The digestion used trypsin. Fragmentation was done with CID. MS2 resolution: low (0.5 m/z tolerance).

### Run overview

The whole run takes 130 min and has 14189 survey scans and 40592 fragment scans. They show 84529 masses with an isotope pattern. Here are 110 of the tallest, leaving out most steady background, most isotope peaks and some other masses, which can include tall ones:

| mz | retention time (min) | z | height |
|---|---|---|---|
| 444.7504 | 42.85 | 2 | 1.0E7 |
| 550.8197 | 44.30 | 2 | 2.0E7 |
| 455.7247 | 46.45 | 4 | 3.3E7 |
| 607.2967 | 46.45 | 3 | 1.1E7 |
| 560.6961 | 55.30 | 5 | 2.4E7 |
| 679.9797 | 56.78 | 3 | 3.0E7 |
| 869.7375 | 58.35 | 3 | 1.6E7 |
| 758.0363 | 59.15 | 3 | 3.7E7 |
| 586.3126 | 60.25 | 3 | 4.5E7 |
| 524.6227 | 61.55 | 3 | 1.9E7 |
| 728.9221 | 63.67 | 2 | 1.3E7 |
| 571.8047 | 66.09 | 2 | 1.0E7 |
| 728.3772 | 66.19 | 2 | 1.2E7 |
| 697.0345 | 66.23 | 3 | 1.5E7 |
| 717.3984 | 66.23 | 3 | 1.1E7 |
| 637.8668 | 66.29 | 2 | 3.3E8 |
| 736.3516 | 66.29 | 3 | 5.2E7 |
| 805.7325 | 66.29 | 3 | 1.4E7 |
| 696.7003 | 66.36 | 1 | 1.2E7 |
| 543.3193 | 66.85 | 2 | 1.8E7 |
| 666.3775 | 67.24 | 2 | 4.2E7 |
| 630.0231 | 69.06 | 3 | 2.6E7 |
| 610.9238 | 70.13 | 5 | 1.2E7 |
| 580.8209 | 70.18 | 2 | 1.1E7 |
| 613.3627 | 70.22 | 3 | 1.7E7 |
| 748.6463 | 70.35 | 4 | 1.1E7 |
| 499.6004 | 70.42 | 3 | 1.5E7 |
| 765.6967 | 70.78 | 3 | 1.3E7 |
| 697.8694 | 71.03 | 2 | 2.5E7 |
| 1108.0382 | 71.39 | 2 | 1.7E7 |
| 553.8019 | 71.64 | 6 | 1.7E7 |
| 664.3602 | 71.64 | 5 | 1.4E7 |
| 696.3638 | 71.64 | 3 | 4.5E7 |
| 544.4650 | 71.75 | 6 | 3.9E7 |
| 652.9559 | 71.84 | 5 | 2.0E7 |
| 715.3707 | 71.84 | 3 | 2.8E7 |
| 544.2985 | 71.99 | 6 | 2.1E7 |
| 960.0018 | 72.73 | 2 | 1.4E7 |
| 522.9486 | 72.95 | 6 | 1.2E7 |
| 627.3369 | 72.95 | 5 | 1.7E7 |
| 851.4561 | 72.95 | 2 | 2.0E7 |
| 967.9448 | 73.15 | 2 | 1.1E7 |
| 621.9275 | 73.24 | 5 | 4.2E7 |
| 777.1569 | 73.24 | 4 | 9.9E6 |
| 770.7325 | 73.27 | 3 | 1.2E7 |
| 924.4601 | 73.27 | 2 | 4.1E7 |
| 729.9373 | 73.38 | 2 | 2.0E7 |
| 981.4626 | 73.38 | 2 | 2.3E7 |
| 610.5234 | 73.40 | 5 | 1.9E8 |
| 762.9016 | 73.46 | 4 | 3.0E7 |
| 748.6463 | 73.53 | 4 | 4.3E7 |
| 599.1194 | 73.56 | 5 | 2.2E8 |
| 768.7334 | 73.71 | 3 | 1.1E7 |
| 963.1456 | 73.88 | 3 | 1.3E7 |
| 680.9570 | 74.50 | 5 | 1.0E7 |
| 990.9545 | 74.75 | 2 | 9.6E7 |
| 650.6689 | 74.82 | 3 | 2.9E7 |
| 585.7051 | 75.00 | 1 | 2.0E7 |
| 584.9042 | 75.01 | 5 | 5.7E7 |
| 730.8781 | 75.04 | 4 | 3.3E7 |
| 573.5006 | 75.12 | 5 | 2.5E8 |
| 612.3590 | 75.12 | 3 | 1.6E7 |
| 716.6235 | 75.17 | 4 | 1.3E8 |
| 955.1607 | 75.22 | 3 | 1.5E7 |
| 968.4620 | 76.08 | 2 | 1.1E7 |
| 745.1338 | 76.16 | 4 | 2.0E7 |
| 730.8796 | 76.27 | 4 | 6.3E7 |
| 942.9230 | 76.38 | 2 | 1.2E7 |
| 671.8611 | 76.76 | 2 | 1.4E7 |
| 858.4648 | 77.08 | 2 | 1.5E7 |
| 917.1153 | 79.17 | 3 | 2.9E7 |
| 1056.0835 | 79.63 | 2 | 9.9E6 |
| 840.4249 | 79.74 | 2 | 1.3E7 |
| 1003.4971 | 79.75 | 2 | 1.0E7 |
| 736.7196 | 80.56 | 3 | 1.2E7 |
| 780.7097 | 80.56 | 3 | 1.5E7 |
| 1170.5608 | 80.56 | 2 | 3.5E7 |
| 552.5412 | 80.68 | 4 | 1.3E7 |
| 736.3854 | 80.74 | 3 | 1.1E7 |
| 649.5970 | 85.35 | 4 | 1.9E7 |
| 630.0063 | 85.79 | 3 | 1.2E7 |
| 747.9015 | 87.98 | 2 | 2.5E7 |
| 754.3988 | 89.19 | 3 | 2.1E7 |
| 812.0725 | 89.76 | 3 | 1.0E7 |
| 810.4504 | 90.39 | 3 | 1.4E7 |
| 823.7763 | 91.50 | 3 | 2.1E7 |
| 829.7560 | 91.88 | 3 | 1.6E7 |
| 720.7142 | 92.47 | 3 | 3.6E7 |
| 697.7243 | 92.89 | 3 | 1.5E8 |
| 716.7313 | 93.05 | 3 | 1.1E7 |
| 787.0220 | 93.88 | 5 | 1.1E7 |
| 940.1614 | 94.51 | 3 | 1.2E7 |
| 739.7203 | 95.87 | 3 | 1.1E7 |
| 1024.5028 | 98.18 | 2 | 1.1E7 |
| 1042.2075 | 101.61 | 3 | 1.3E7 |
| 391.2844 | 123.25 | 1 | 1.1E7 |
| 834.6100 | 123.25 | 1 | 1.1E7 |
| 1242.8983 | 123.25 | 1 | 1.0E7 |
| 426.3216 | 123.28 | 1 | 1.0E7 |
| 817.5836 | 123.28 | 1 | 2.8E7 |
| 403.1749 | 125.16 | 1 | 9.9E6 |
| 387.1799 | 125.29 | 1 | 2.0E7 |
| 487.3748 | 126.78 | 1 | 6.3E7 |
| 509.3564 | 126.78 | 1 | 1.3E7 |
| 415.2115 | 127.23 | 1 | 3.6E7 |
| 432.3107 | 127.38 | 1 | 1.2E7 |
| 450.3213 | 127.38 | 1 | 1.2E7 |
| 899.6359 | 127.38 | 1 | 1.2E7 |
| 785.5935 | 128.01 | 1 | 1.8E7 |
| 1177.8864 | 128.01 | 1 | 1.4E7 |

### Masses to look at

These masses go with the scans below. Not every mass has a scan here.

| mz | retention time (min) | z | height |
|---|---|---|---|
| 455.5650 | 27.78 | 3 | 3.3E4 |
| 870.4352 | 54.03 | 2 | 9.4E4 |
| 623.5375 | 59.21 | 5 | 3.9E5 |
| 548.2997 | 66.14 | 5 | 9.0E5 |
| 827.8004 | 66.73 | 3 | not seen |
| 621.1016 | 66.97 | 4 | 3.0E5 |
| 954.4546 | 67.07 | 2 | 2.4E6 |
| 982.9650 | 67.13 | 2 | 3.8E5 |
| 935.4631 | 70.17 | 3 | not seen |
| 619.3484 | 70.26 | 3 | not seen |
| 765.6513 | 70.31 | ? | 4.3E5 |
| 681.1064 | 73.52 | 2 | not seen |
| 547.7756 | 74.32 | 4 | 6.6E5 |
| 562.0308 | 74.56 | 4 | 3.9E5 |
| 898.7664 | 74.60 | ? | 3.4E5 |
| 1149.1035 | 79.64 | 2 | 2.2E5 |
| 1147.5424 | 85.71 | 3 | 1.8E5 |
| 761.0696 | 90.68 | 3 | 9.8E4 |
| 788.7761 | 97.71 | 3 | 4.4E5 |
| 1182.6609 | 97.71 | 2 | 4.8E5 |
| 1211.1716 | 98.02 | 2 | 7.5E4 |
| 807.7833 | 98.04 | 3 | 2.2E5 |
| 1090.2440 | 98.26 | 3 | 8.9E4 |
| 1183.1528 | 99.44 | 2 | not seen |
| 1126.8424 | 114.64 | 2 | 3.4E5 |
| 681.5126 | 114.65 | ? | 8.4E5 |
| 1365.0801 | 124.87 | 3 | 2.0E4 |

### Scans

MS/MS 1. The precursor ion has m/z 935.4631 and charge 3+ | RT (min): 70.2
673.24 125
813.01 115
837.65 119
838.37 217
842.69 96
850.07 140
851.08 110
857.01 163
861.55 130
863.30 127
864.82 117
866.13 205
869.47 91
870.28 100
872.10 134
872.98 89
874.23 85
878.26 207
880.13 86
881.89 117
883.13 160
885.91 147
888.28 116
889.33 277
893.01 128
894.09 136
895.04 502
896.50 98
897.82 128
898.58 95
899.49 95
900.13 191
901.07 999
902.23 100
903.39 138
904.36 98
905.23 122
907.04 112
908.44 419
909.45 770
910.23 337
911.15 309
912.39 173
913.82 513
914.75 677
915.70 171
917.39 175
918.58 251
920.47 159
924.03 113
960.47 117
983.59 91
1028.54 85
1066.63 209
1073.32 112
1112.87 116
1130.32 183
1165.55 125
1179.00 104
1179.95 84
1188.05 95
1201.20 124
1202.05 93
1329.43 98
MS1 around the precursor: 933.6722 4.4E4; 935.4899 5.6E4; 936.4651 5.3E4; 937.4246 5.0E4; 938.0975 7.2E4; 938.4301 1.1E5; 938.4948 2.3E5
Fragment assignments: none
Possible identities: none found

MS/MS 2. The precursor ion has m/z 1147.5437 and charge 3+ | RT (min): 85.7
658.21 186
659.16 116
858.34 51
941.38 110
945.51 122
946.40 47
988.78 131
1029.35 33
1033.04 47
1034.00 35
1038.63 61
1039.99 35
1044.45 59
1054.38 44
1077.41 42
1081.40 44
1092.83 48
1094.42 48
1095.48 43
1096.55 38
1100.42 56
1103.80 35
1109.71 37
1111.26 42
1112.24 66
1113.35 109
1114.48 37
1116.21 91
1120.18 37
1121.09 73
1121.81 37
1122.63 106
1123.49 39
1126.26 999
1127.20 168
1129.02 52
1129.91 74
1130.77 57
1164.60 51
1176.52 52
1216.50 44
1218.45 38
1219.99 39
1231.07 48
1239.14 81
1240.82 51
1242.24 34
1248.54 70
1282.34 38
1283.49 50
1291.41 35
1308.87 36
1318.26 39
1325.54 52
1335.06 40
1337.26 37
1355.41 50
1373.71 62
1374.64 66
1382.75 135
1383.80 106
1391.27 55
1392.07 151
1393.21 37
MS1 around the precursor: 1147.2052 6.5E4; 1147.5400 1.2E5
Fragment assignments: 658.21 -> y6 | 1392.07 -> b26++ | 1382.75 -> b26-H2O++ | 945.51 -> y9 | 1113.35 -> y22-H2O++ | 1239.14 -> b23-H2O++ | 946.40 -> y9 isotope
Possible identities: {"SDDELLDDFFHDQSTATSQAGTLSSIPTALTR picked at isotope +1": "50%", "something unlisted": "50%"}

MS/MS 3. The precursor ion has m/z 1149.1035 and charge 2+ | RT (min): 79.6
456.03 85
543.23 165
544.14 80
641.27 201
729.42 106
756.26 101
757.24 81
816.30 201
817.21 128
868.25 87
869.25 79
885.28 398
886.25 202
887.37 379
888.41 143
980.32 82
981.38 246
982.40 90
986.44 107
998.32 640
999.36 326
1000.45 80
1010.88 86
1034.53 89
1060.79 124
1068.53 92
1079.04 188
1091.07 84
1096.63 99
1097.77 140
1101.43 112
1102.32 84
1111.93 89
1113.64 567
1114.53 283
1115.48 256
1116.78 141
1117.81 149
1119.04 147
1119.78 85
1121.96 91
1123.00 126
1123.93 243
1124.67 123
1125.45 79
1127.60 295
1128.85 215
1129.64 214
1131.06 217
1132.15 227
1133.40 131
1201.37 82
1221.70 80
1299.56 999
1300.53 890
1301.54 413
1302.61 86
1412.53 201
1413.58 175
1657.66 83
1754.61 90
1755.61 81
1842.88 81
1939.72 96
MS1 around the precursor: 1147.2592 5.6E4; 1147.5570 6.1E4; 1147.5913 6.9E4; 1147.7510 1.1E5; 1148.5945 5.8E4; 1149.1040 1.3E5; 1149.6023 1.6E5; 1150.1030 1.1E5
Fragment assignments: 1299.56 -> y13 | 1300.53 -> y13 isotope | 998.32 -> b9 | 885.28 -> b8 | 887.37 -> y9 | 999.36 -> b9 isotope | 981.38 -> b9-NH3 | 886.25 -> b8 isotope | 641.27 -> b6 | 816.30 -> y8 | 1412.53 -> y14 | 1413.58 -> y14 isotope | 543.23 -> y5 | 888.41 -> y9 isotope | 817.21 -> y8 isotope | 1101.43 -> y11 | 986.44 -> y10 | 729.42 -> y7 | 756.26 -> b7 | 982.40 -> b9-NH3 isotope | 1754.61 -> b17 | 1034.53 -> y20++ | 868.25 -> b8-NH3 | 456.03 -> b4 | 1102.32 -> y11 isotope | 980.32 -> b9-H2O | 1755.61 -> b17 isotope | 544.14 -> y5 isotope
Possible identities: {"[Carbamidomethyl]-TALINADELPTDVASGEALLAR": "70%", "something unlisted": "30%"}

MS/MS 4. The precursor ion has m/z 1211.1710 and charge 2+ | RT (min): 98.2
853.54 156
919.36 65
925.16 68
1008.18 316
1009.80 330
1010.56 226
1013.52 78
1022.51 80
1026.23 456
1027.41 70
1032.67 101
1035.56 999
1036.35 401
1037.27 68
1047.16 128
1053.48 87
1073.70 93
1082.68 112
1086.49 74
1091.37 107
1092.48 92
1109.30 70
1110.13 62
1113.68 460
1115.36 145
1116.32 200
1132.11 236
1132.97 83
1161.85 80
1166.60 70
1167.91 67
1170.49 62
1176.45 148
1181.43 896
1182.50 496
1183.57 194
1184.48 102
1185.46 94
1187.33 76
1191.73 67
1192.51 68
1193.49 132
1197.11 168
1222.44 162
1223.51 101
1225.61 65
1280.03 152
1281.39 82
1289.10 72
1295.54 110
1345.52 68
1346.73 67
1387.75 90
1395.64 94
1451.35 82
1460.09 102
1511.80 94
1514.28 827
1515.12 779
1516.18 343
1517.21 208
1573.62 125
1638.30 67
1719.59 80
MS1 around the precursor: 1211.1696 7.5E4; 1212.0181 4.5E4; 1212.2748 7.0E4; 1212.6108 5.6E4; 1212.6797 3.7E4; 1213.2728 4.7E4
Fragment assignments: 1395.64 -> b12-H2O
Possible identities: {"DILLELVEHHLTPKSHDRIR": "35%", "[Carbamidomethyl]-LSLPDNDLTTLPASIANLINLR": "10%", "something unlisted": "55%"}
The evidence is split between these peptides.

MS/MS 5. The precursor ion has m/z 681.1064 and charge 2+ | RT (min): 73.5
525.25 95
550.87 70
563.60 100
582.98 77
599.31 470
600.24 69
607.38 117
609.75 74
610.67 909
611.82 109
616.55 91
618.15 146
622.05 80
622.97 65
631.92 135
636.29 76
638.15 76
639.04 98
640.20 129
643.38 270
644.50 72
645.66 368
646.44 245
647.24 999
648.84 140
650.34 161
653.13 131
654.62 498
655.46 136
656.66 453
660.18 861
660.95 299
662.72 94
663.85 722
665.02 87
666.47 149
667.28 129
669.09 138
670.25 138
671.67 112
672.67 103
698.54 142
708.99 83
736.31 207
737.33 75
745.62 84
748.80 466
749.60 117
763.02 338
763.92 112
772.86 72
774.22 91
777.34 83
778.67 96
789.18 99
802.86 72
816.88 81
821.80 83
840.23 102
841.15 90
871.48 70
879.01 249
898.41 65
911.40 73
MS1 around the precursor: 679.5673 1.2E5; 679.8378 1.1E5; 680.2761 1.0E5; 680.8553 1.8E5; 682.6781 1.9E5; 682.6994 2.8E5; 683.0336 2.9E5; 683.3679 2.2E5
Fragment assignments: none
Possible identities: unidentified

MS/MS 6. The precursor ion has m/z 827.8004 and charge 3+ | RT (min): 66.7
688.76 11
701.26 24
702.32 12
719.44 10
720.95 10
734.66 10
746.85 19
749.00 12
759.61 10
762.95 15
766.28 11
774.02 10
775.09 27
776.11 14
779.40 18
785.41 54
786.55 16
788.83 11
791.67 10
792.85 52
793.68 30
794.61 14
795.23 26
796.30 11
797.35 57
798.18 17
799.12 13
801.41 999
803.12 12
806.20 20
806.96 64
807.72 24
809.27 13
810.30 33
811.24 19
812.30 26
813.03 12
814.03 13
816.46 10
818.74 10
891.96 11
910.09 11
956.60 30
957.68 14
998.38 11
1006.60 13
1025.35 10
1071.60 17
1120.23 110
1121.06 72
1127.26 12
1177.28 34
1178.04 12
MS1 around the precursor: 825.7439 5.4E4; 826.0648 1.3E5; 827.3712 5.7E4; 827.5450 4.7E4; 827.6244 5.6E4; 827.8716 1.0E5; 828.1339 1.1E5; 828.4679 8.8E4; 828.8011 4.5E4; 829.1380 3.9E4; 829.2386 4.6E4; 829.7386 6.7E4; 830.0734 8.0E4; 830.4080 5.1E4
Fragment assignments: 1120.23 -> y20++ | 1177.28 -> y21++ | 956.60 -> y17++ | 701.26 -> y6 | 702.32 -> y6 isotope
Possible identities: {"KNPMVETLGTVLQLKQPLNTTR": "90%"}

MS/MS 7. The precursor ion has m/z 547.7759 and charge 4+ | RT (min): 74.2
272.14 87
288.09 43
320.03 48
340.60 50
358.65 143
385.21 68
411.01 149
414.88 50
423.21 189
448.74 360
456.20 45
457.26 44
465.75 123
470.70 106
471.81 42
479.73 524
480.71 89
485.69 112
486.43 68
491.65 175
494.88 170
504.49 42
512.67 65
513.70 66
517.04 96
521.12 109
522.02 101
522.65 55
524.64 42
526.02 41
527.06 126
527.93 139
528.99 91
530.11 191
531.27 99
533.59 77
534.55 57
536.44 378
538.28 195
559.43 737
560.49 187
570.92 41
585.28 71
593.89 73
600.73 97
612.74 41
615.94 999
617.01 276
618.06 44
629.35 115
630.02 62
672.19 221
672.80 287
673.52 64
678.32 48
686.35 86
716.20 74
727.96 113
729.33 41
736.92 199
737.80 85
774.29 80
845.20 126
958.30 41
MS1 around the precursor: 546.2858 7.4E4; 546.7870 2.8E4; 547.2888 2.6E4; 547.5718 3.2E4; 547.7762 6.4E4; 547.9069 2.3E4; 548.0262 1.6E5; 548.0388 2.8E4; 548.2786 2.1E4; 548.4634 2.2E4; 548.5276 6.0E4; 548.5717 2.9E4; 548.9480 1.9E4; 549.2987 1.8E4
Fragment assignments: 615.94 -> y10++ | 559.43 -> y9++ | 479.73 -> b9++ | 536.44 -> b10++ | 448.74 -> y11+++ | 672.80 -> y11++ | 736.92 -> y12++ | 423.21 -> b8++ | 494.88 -> y8++ | 411.01 -> y10+++ | 358.65 -> b7++ | 845.20 -> b8 | 470.70 -> b9-H2O++ | 600.73 -> b11++ | 716.20 -> b7 | 958.30 -> b9
Possible identities: {"GHYTEGAELIENVMDVVRR": "90%"}

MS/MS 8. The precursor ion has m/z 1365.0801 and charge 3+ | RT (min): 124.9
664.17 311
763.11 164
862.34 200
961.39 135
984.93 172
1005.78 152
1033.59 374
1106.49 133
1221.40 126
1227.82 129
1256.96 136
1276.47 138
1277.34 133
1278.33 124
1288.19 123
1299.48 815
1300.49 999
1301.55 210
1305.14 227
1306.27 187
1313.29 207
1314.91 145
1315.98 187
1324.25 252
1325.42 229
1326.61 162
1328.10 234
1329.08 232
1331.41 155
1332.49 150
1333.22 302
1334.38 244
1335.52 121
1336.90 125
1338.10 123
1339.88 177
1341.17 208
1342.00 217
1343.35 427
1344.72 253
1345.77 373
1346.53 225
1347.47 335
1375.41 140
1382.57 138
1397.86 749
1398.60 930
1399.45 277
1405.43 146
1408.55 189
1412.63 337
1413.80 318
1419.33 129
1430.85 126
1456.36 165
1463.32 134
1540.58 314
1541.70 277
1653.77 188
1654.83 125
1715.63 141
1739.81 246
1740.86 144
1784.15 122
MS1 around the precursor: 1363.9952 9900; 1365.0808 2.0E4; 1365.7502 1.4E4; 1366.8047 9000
Fragment assignments: 1299.48 -> y13 | 1397.86 -> b25++ | 1343.35 -> y26++ | 1412.63 -> y14 | 1413.80 -> y14 isotope | 1540.58 -> y15 | 664.17 -> y7 | 1541.70 -> y15 isotope | 1739.81 -> y33++ | 1341.17 -> b24++ | 862.34 -> y9 | 1408.55 -> b12 | 1653.77 -> y16 | 763.11 -> y8 | 1005.78 -> y20++ | 1715.63 -> b31++ | 961.39 -> y10 | 1106.49 -> b20++ | 1654.83 -> y16 isotope
Possible identities: {"[Acetyl]-M[Oxidation]EALIPVINKLQDVFNTVGADIIQLPQIVVVGTQSSGK": "90%"}

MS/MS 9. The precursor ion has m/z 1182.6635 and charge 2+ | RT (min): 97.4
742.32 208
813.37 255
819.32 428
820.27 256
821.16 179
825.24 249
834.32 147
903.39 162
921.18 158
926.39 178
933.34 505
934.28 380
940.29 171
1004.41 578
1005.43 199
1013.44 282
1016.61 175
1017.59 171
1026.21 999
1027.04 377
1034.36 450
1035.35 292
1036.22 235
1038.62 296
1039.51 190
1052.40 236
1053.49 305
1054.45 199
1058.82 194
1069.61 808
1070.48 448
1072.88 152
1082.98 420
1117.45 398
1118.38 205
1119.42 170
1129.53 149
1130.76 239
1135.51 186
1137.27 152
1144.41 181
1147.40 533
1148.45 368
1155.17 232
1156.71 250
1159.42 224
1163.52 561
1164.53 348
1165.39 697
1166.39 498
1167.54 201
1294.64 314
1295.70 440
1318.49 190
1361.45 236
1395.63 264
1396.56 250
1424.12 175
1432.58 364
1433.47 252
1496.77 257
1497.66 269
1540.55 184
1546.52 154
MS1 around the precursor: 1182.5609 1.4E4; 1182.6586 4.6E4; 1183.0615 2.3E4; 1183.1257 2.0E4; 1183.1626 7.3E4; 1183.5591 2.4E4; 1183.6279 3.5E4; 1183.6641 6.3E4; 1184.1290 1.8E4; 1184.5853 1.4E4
Fragment assignments: 1026.21 -> y19++ | 1082.98 -> y20++ | 1294.64 -> y12 | 1053.49 -> b10-NH3 | 1013.44 -> y9 | 1497.66 -> y14 isotope | 1395.63 -> y13 | 1496.77 -> y14 | 813.37 -> y7 | 1396.56 -> y13 isotope | 1052.40 -> b10-H2O | 742.32 -> y6 | 1054.45 -> b10-NH3 isotope | 926.39 -> y8
Possible identities: {"LSLPDNDLTTLPASIANLINLR": "90%"}

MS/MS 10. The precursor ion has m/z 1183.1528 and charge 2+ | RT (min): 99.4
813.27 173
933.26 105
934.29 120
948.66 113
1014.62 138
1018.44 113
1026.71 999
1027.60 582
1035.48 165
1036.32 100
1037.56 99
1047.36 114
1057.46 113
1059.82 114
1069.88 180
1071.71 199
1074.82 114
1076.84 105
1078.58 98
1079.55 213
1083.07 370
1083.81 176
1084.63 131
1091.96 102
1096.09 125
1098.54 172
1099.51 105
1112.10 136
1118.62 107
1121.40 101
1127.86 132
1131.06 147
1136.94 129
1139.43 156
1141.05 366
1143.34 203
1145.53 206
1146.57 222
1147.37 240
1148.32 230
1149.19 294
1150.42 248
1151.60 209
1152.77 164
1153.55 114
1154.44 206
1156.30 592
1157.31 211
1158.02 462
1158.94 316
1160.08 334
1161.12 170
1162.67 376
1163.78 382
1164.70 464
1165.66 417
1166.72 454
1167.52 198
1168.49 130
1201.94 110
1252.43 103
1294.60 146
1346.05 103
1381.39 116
Fragment assignments: none
Possible identities: none found

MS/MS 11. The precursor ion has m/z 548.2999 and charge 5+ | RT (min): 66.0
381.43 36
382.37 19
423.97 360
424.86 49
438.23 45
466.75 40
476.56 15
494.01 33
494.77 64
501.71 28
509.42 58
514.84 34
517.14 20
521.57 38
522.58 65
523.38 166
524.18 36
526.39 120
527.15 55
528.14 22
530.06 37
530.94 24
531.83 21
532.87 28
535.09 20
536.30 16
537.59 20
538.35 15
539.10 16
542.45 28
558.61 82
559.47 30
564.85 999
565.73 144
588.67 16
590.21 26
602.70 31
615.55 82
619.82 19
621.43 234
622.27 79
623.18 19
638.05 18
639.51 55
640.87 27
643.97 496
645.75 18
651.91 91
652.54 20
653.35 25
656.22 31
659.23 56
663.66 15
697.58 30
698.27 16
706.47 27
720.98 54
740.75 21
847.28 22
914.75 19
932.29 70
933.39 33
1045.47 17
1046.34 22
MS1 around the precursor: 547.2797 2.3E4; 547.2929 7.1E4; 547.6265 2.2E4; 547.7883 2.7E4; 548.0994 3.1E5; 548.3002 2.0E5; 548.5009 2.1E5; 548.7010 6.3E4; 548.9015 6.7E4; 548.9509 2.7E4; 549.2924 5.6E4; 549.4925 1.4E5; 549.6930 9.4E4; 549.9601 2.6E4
Fragment assignments: none
Possible identities: no confident match

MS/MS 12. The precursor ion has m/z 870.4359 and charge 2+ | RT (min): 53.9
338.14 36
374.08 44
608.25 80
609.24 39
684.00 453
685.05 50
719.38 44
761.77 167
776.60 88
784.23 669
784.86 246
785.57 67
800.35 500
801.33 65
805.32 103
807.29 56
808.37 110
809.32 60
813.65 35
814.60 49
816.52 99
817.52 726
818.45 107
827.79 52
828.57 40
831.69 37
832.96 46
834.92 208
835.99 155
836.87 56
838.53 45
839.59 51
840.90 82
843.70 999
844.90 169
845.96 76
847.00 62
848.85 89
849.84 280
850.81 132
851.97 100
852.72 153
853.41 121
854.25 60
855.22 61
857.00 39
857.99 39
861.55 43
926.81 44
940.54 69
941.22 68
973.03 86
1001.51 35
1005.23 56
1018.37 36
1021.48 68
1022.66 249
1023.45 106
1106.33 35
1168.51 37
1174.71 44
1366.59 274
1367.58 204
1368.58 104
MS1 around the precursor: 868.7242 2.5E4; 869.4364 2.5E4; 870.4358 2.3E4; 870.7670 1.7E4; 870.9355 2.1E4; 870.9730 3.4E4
Fragment assignments: 684.00 -> y12++ | 1366.59 -> y12 | 1367.58 -> y12 isotope | 808.37 -> y7 | 805.32 -> a9 | 776.60 -> y15++ | 608.25 -> y5 | 1021.48 -> y9 | 809.32 -> y7 isotope | 374.08 -> b5 | 719.38 -> b8 | 861.55 -> precursor-H2O++ | 609.24 -> y5 isotope | 1168.51 -> y10
Possible identities: {"STGGAPTFNVTVTM[Carbamidomethyl]TAK": "40%", "something unlisted": "60%"}

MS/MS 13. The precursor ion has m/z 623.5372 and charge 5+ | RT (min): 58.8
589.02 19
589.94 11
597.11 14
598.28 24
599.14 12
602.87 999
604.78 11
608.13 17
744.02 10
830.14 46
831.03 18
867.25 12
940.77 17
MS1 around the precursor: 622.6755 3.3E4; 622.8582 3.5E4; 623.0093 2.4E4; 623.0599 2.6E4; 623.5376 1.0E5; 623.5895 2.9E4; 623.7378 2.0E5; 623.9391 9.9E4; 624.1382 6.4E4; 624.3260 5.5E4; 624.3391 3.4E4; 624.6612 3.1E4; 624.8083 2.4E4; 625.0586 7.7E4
Fragment assignments: none
Possible identities: none found

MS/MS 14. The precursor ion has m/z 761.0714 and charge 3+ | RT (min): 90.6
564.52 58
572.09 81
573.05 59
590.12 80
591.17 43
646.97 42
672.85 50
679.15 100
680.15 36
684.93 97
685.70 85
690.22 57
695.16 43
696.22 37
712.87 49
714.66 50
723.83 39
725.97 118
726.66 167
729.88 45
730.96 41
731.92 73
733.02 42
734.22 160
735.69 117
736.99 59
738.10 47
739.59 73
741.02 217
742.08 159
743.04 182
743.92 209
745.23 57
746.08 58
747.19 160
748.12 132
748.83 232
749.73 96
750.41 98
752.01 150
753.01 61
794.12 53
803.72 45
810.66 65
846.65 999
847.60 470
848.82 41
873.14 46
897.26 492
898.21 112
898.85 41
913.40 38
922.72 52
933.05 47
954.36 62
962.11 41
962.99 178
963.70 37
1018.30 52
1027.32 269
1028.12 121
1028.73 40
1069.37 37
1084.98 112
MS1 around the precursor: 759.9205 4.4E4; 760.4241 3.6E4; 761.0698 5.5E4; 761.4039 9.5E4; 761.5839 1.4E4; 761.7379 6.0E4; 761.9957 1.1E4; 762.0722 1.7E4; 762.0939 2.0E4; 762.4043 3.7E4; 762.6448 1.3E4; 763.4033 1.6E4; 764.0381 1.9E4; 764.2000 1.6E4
Fragment assignments: 846.65 -> y15++ | 897.26 -> y16++ | 1027.32 -> y18++ | 962.99 -> y17++ | 1084.98 -> y19++ | 684.93 -> y12++ | 590.12 -> b5 | 922.72 -> y8 | 913.40 -> b8
Possible identities: {"LDEMTPLISQAC[Carbamidomethyl]ELLVAHLK": "90%"}

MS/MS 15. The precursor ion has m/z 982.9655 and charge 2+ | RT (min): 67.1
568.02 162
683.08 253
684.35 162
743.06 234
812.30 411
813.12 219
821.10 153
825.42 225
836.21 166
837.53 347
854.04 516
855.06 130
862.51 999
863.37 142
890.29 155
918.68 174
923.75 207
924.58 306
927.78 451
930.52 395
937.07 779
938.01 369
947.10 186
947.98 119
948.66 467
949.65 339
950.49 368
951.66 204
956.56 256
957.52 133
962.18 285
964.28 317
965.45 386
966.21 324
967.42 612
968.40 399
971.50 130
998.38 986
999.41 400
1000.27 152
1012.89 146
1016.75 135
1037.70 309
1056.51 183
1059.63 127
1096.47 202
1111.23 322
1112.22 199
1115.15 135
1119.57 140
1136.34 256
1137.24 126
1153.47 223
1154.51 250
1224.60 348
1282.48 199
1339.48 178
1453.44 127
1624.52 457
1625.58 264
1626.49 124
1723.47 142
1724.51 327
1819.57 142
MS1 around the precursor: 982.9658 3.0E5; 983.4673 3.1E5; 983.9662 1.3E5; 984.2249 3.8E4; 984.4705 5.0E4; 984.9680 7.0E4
Fragment assignments: 862.51 -> y14++ | 998.38 -> y7 | 967.42 -> b9 | 1624.52 -> y13 | 812.30 -> y6 | 999.41 -> y7 isotope | 968.40 -> b9 isotope | 1224.60 -> y9 | 1111.23 -> y8 | 1625.58 -> y13 isotope | 1136.34 -> b10-NH3 | 683.08 -> y5 | 1153.47 -> b10 | 813.12 -> y6 isotope | 1112.22 -> y8 isotope | 1282.48 -> b11 | 1339.48 -> y10 | 836.21 -> b8-H2O | 568.02 -> y4 | 1723.47 -> y14 | 1453.44 -> y11 | 1137.24 -> b10-NH3 isotope
Possible identities: {"[Carbamidomethyl]-AIVGNNDLLWEDYEEK": "40%", "something unlisted": "60%"}

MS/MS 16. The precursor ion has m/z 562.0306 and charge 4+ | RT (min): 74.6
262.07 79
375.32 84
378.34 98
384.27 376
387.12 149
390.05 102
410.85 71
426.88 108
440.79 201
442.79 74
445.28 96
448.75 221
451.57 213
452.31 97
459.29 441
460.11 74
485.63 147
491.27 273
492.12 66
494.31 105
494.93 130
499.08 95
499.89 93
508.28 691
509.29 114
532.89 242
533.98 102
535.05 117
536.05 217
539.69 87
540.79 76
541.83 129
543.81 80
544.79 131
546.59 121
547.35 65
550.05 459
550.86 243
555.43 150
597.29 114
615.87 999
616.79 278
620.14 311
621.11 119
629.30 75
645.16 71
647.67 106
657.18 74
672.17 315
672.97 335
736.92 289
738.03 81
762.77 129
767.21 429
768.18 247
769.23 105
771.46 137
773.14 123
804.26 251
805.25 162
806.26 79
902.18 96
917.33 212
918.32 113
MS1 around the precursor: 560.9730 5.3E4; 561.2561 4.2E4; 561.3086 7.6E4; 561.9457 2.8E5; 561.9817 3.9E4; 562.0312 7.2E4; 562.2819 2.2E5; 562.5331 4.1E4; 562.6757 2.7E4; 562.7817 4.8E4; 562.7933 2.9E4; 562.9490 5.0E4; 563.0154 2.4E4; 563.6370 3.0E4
Fragment assignments: 615.87 -> y10++ | 508.28 -> b9++ | 672.17 -> y11++ | 736.92 -> y12++ | 387.12 -> a3 or b7++ | 494.93 -> y8++ | 629.30 -> b11++ | 645.16 -> b5
Possible identities: {"[Carbamidomethyl]-GHYTEGAELIENVMDVVRR": "20%", "GH[Carbamidomethyl]YTEGAELIENVMDVVRR": "10%", "GHYTE[Carbamidomethyl]GAELIENVMDVVRR": "5%", "something unlisted": "65%"}
These differ only in where the modification sits.

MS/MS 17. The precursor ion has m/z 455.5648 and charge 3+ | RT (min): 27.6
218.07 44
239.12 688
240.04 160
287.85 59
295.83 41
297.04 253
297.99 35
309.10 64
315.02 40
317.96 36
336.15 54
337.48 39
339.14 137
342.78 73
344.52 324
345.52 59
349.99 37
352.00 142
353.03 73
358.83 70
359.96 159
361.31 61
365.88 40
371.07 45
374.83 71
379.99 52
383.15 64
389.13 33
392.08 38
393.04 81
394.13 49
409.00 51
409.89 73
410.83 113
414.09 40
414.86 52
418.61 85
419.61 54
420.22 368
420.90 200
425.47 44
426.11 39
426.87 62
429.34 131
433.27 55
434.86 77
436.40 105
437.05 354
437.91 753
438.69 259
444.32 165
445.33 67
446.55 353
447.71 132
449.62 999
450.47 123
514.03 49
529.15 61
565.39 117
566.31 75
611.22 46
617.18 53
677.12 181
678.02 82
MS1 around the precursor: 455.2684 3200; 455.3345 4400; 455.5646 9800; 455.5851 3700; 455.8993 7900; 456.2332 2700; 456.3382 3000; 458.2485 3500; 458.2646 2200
Fragment assignments: none
Possible identities: no reliable match

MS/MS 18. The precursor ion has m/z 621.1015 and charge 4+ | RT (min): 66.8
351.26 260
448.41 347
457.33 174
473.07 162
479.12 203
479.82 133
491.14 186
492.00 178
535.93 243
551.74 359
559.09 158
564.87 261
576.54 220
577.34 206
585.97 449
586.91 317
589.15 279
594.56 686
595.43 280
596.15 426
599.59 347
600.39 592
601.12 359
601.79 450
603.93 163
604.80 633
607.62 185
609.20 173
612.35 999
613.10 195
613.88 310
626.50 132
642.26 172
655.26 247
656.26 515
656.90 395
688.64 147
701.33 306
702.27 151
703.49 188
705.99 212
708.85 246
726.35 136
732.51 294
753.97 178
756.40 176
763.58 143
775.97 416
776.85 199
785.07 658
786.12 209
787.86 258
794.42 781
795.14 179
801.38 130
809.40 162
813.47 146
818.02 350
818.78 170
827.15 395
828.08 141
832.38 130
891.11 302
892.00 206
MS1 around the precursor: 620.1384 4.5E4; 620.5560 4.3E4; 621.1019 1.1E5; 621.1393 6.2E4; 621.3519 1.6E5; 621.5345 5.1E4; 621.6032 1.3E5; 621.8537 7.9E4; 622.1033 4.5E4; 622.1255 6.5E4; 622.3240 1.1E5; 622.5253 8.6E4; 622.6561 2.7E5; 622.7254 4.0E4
Fragment assignments: 594.56 -> b16+++ | 785.07 -> y14++ | 656.26 -> y11++ | 585.97 -> b11++ | 827.15 -> b15++ | 701.33 -> y6 | 891.11 -> b16++ | 705.99 -> y12++ | 491.14 -> y4 | 756.40 -> y13++ | 457.33 -> b8++ | 642.26 -> b12++ | 702.27 -> y6 isotope
Possible identities: {"KNPMVETLGTVLQLKQPLNTTR": "99%"}

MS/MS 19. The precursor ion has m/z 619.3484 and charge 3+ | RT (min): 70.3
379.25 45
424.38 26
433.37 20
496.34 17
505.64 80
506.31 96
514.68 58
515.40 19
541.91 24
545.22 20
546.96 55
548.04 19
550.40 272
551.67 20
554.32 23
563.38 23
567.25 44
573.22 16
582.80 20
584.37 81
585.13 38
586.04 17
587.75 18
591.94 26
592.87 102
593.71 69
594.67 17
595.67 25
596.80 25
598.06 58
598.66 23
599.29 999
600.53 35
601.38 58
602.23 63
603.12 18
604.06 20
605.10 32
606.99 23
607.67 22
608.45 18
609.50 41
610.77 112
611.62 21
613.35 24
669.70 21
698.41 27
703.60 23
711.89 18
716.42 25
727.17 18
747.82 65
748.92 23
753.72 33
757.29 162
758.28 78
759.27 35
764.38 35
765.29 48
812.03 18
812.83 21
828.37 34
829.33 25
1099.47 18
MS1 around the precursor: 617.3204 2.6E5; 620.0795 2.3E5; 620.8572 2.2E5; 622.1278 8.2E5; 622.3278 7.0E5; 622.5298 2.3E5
Fragment assignments: 599.29 -> b10++ | 550.40 -> b9++ | 757.29 -> y7 | 505.64 -> b8-H2O++ | 758.28 -> y7 isotope | 514.68 -> b8++ | 764.38 -> b6 | 828.37 -> y8 | 1099.47 -> b9
Possible identities: {"[Carbamidomethyl]-IHFPLVTYAPIISAEK": "55%", "IH[Carbamidomethyl]FPLVTYAPIISAEK": "10%", "something unlisted": "35%"}
These differ only in where the modification sits.

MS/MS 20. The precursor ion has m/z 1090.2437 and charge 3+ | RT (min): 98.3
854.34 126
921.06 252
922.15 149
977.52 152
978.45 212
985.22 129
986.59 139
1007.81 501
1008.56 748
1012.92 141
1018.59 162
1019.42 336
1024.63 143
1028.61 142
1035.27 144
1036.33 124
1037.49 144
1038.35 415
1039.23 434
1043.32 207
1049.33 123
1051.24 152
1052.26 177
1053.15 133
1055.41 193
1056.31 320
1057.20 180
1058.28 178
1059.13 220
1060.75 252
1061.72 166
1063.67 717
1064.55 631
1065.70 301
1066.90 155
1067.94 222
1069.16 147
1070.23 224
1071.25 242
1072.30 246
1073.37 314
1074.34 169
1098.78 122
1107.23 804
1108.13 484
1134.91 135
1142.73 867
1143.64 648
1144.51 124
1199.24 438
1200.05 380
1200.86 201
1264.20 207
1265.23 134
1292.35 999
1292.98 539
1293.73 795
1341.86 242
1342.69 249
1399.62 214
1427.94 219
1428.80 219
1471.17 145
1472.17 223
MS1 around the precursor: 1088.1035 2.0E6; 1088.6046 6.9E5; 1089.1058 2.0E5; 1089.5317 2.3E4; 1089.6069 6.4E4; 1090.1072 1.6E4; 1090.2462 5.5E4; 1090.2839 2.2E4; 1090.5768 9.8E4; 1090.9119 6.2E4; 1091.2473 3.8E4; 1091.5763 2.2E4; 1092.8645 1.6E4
Fragment assignments: 1292.35 -> y25++ | 1142.73 -> y22++ | 1107.23 -> y21++ | 1063.67 -> y20++ | 1199.24 -> y23++ | 921.06 -> y17++ | 1341.86 -> y26++ | 1428.80 -> b15 | 1427.94 -> y28++ | 977.52 -> y18++ | 1471.17 -> y29++ | 1035.27 -> y19++ | 854.34 -> b9-H2O
Possible identities: {"LTLSGDVGELASGDLGLDDLDAALNNLEVKLK": "90%"}

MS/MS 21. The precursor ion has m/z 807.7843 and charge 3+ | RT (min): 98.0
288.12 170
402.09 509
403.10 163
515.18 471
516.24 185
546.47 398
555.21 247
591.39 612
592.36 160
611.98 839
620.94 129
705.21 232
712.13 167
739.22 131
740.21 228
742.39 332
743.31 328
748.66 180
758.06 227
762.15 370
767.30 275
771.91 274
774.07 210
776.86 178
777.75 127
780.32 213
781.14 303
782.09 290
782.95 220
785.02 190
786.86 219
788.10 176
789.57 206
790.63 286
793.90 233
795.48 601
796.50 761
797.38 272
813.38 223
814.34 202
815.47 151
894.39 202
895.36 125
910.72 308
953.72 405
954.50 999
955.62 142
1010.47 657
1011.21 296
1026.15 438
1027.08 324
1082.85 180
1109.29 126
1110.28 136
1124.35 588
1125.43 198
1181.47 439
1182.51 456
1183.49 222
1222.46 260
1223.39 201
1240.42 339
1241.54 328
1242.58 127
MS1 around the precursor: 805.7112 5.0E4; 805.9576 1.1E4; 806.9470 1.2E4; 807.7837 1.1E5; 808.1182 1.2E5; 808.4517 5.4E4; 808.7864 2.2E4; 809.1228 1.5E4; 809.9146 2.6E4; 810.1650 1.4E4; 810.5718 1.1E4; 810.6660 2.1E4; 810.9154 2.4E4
Fragment assignments: 954.50 -> b18++ | 1010.47 -> b19++ | 591.39 -> y11++ | 1124.35 -> b21++ | 402.09 -> y3 | 515.18 -> y4 | 1181.47 -> y11 | 1026.15 -> y19++ | 1240.42 -> b11 | 742.39 -> y6 | 1241.54 -> b11 isotope | 1222.46 -> b11-H2O | 705.21 -> b13++ | 813.38 -> y7 | 1223.39 -> b11-H2O isotope | 516.24 -> y4 isotope | 748.66 -> y14++ or b14++ | 1082.85 -> y20++ | 288.12 -> y2 | 403.10 -> y3 isotope | 1110.28 -> b10-NH3 | 739.22 -> b14-H2O++ | 620.94 -> b11++
Possible identities: {"[Carbamidomethyl]-LSLPDNDLTTLPASIANLINLR": "30%", "something unlisted": "70%"}

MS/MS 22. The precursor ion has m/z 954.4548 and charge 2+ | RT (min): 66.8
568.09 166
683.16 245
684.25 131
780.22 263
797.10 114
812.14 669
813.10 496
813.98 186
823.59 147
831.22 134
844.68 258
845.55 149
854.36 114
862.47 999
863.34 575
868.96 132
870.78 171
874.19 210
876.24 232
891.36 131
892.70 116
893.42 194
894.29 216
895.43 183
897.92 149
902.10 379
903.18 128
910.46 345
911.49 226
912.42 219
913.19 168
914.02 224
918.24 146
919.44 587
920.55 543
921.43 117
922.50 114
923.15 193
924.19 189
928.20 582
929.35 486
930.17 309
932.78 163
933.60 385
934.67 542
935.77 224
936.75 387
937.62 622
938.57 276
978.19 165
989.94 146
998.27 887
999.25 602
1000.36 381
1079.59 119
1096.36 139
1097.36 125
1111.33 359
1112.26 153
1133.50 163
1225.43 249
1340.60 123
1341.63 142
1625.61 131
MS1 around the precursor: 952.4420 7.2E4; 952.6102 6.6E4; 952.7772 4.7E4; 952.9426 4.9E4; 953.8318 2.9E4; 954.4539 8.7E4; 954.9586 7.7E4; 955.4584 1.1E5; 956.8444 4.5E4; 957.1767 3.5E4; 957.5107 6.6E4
Fragment assignments: 862.47 -> y14++ | 998.27 -> y7 | 812.14 -> y6 | 999.25 -> y7 isotope | 1111.33 -> y8 | 910.46 -> b9 | 780.22 -> b8-NH3 | 1225.43 -> b11 | 683.16 -> y5 | 911.49 -> b9 isotope | 893.42 -> b9-NH3 | 568.09 -> y4 | 1112.26 -> y8 isotope | 1096.36 -> b10 | 684.25 -> b7 | 1340.60 -> b12
Possible identities: {"AIVGNNDLLWEDYEEK": "99%"}

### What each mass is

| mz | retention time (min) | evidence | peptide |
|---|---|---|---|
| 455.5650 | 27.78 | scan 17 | unknown |
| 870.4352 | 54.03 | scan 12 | STGGAPTFNVTVTM[Carbamidomethyl]TAK (only a guess) |
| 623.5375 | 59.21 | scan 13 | unknown |
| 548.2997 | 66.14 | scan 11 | unknown |
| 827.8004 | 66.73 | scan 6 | KNPMVETLGTVLQLKQPLNTTR |
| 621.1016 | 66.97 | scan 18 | KNPMVETLGTVLQLKQPLNTTR |
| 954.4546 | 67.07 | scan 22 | AIVGNNDLLWEDYEEK |
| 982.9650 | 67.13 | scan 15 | [Carbamidomethyl]-AIVGNNDLLWEDYEEK (only a guess) |
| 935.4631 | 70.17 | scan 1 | unknown |
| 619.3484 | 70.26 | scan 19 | [Carbamidomethyl]-IHFPLVTYAPIISAEK (uncertain) |
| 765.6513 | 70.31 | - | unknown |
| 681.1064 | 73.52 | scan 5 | unknown |
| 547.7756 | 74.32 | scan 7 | GHYTEGAELIENVMDVVRR |
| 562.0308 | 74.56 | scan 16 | [Carbamidomethyl]-GHYTEGAELIENVMDVVRR (only a guess) |
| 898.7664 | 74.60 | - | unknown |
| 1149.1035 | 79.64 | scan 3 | [Carbamidomethyl]-TALINADELPTDVASGEALLAR (uncertain) |
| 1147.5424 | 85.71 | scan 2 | SDDELLDDFFHDQSTATSQAGTLSSIPTALTR picked at isotope +1 (uncertain) |
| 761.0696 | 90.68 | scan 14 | LDEMTPLISQAC[Carbamidomethyl]ELLVAHLK |
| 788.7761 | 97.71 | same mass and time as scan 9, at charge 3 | LSLPDNDLTTLPASIANLINLR |
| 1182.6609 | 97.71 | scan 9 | LSLPDNDLTTLPASIANLINLR |
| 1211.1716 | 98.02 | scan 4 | DILLELVEHHLTPKSHDRIR (only a guess) |
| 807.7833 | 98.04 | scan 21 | [Carbamidomethyl]-LSLPDNDLTTLPASIANLINLR (only a guess) |
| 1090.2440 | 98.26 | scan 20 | LTLSGDVGELASGDLGLDDLDAALNNLEVKLK |
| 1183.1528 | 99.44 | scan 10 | unknown |
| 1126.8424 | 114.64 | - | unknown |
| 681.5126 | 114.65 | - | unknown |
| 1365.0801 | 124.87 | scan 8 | [Acetyl]-M[Oxidation]EALIPVINKLQDVFNTVGADIIQLPQIVVVGTQSSGK |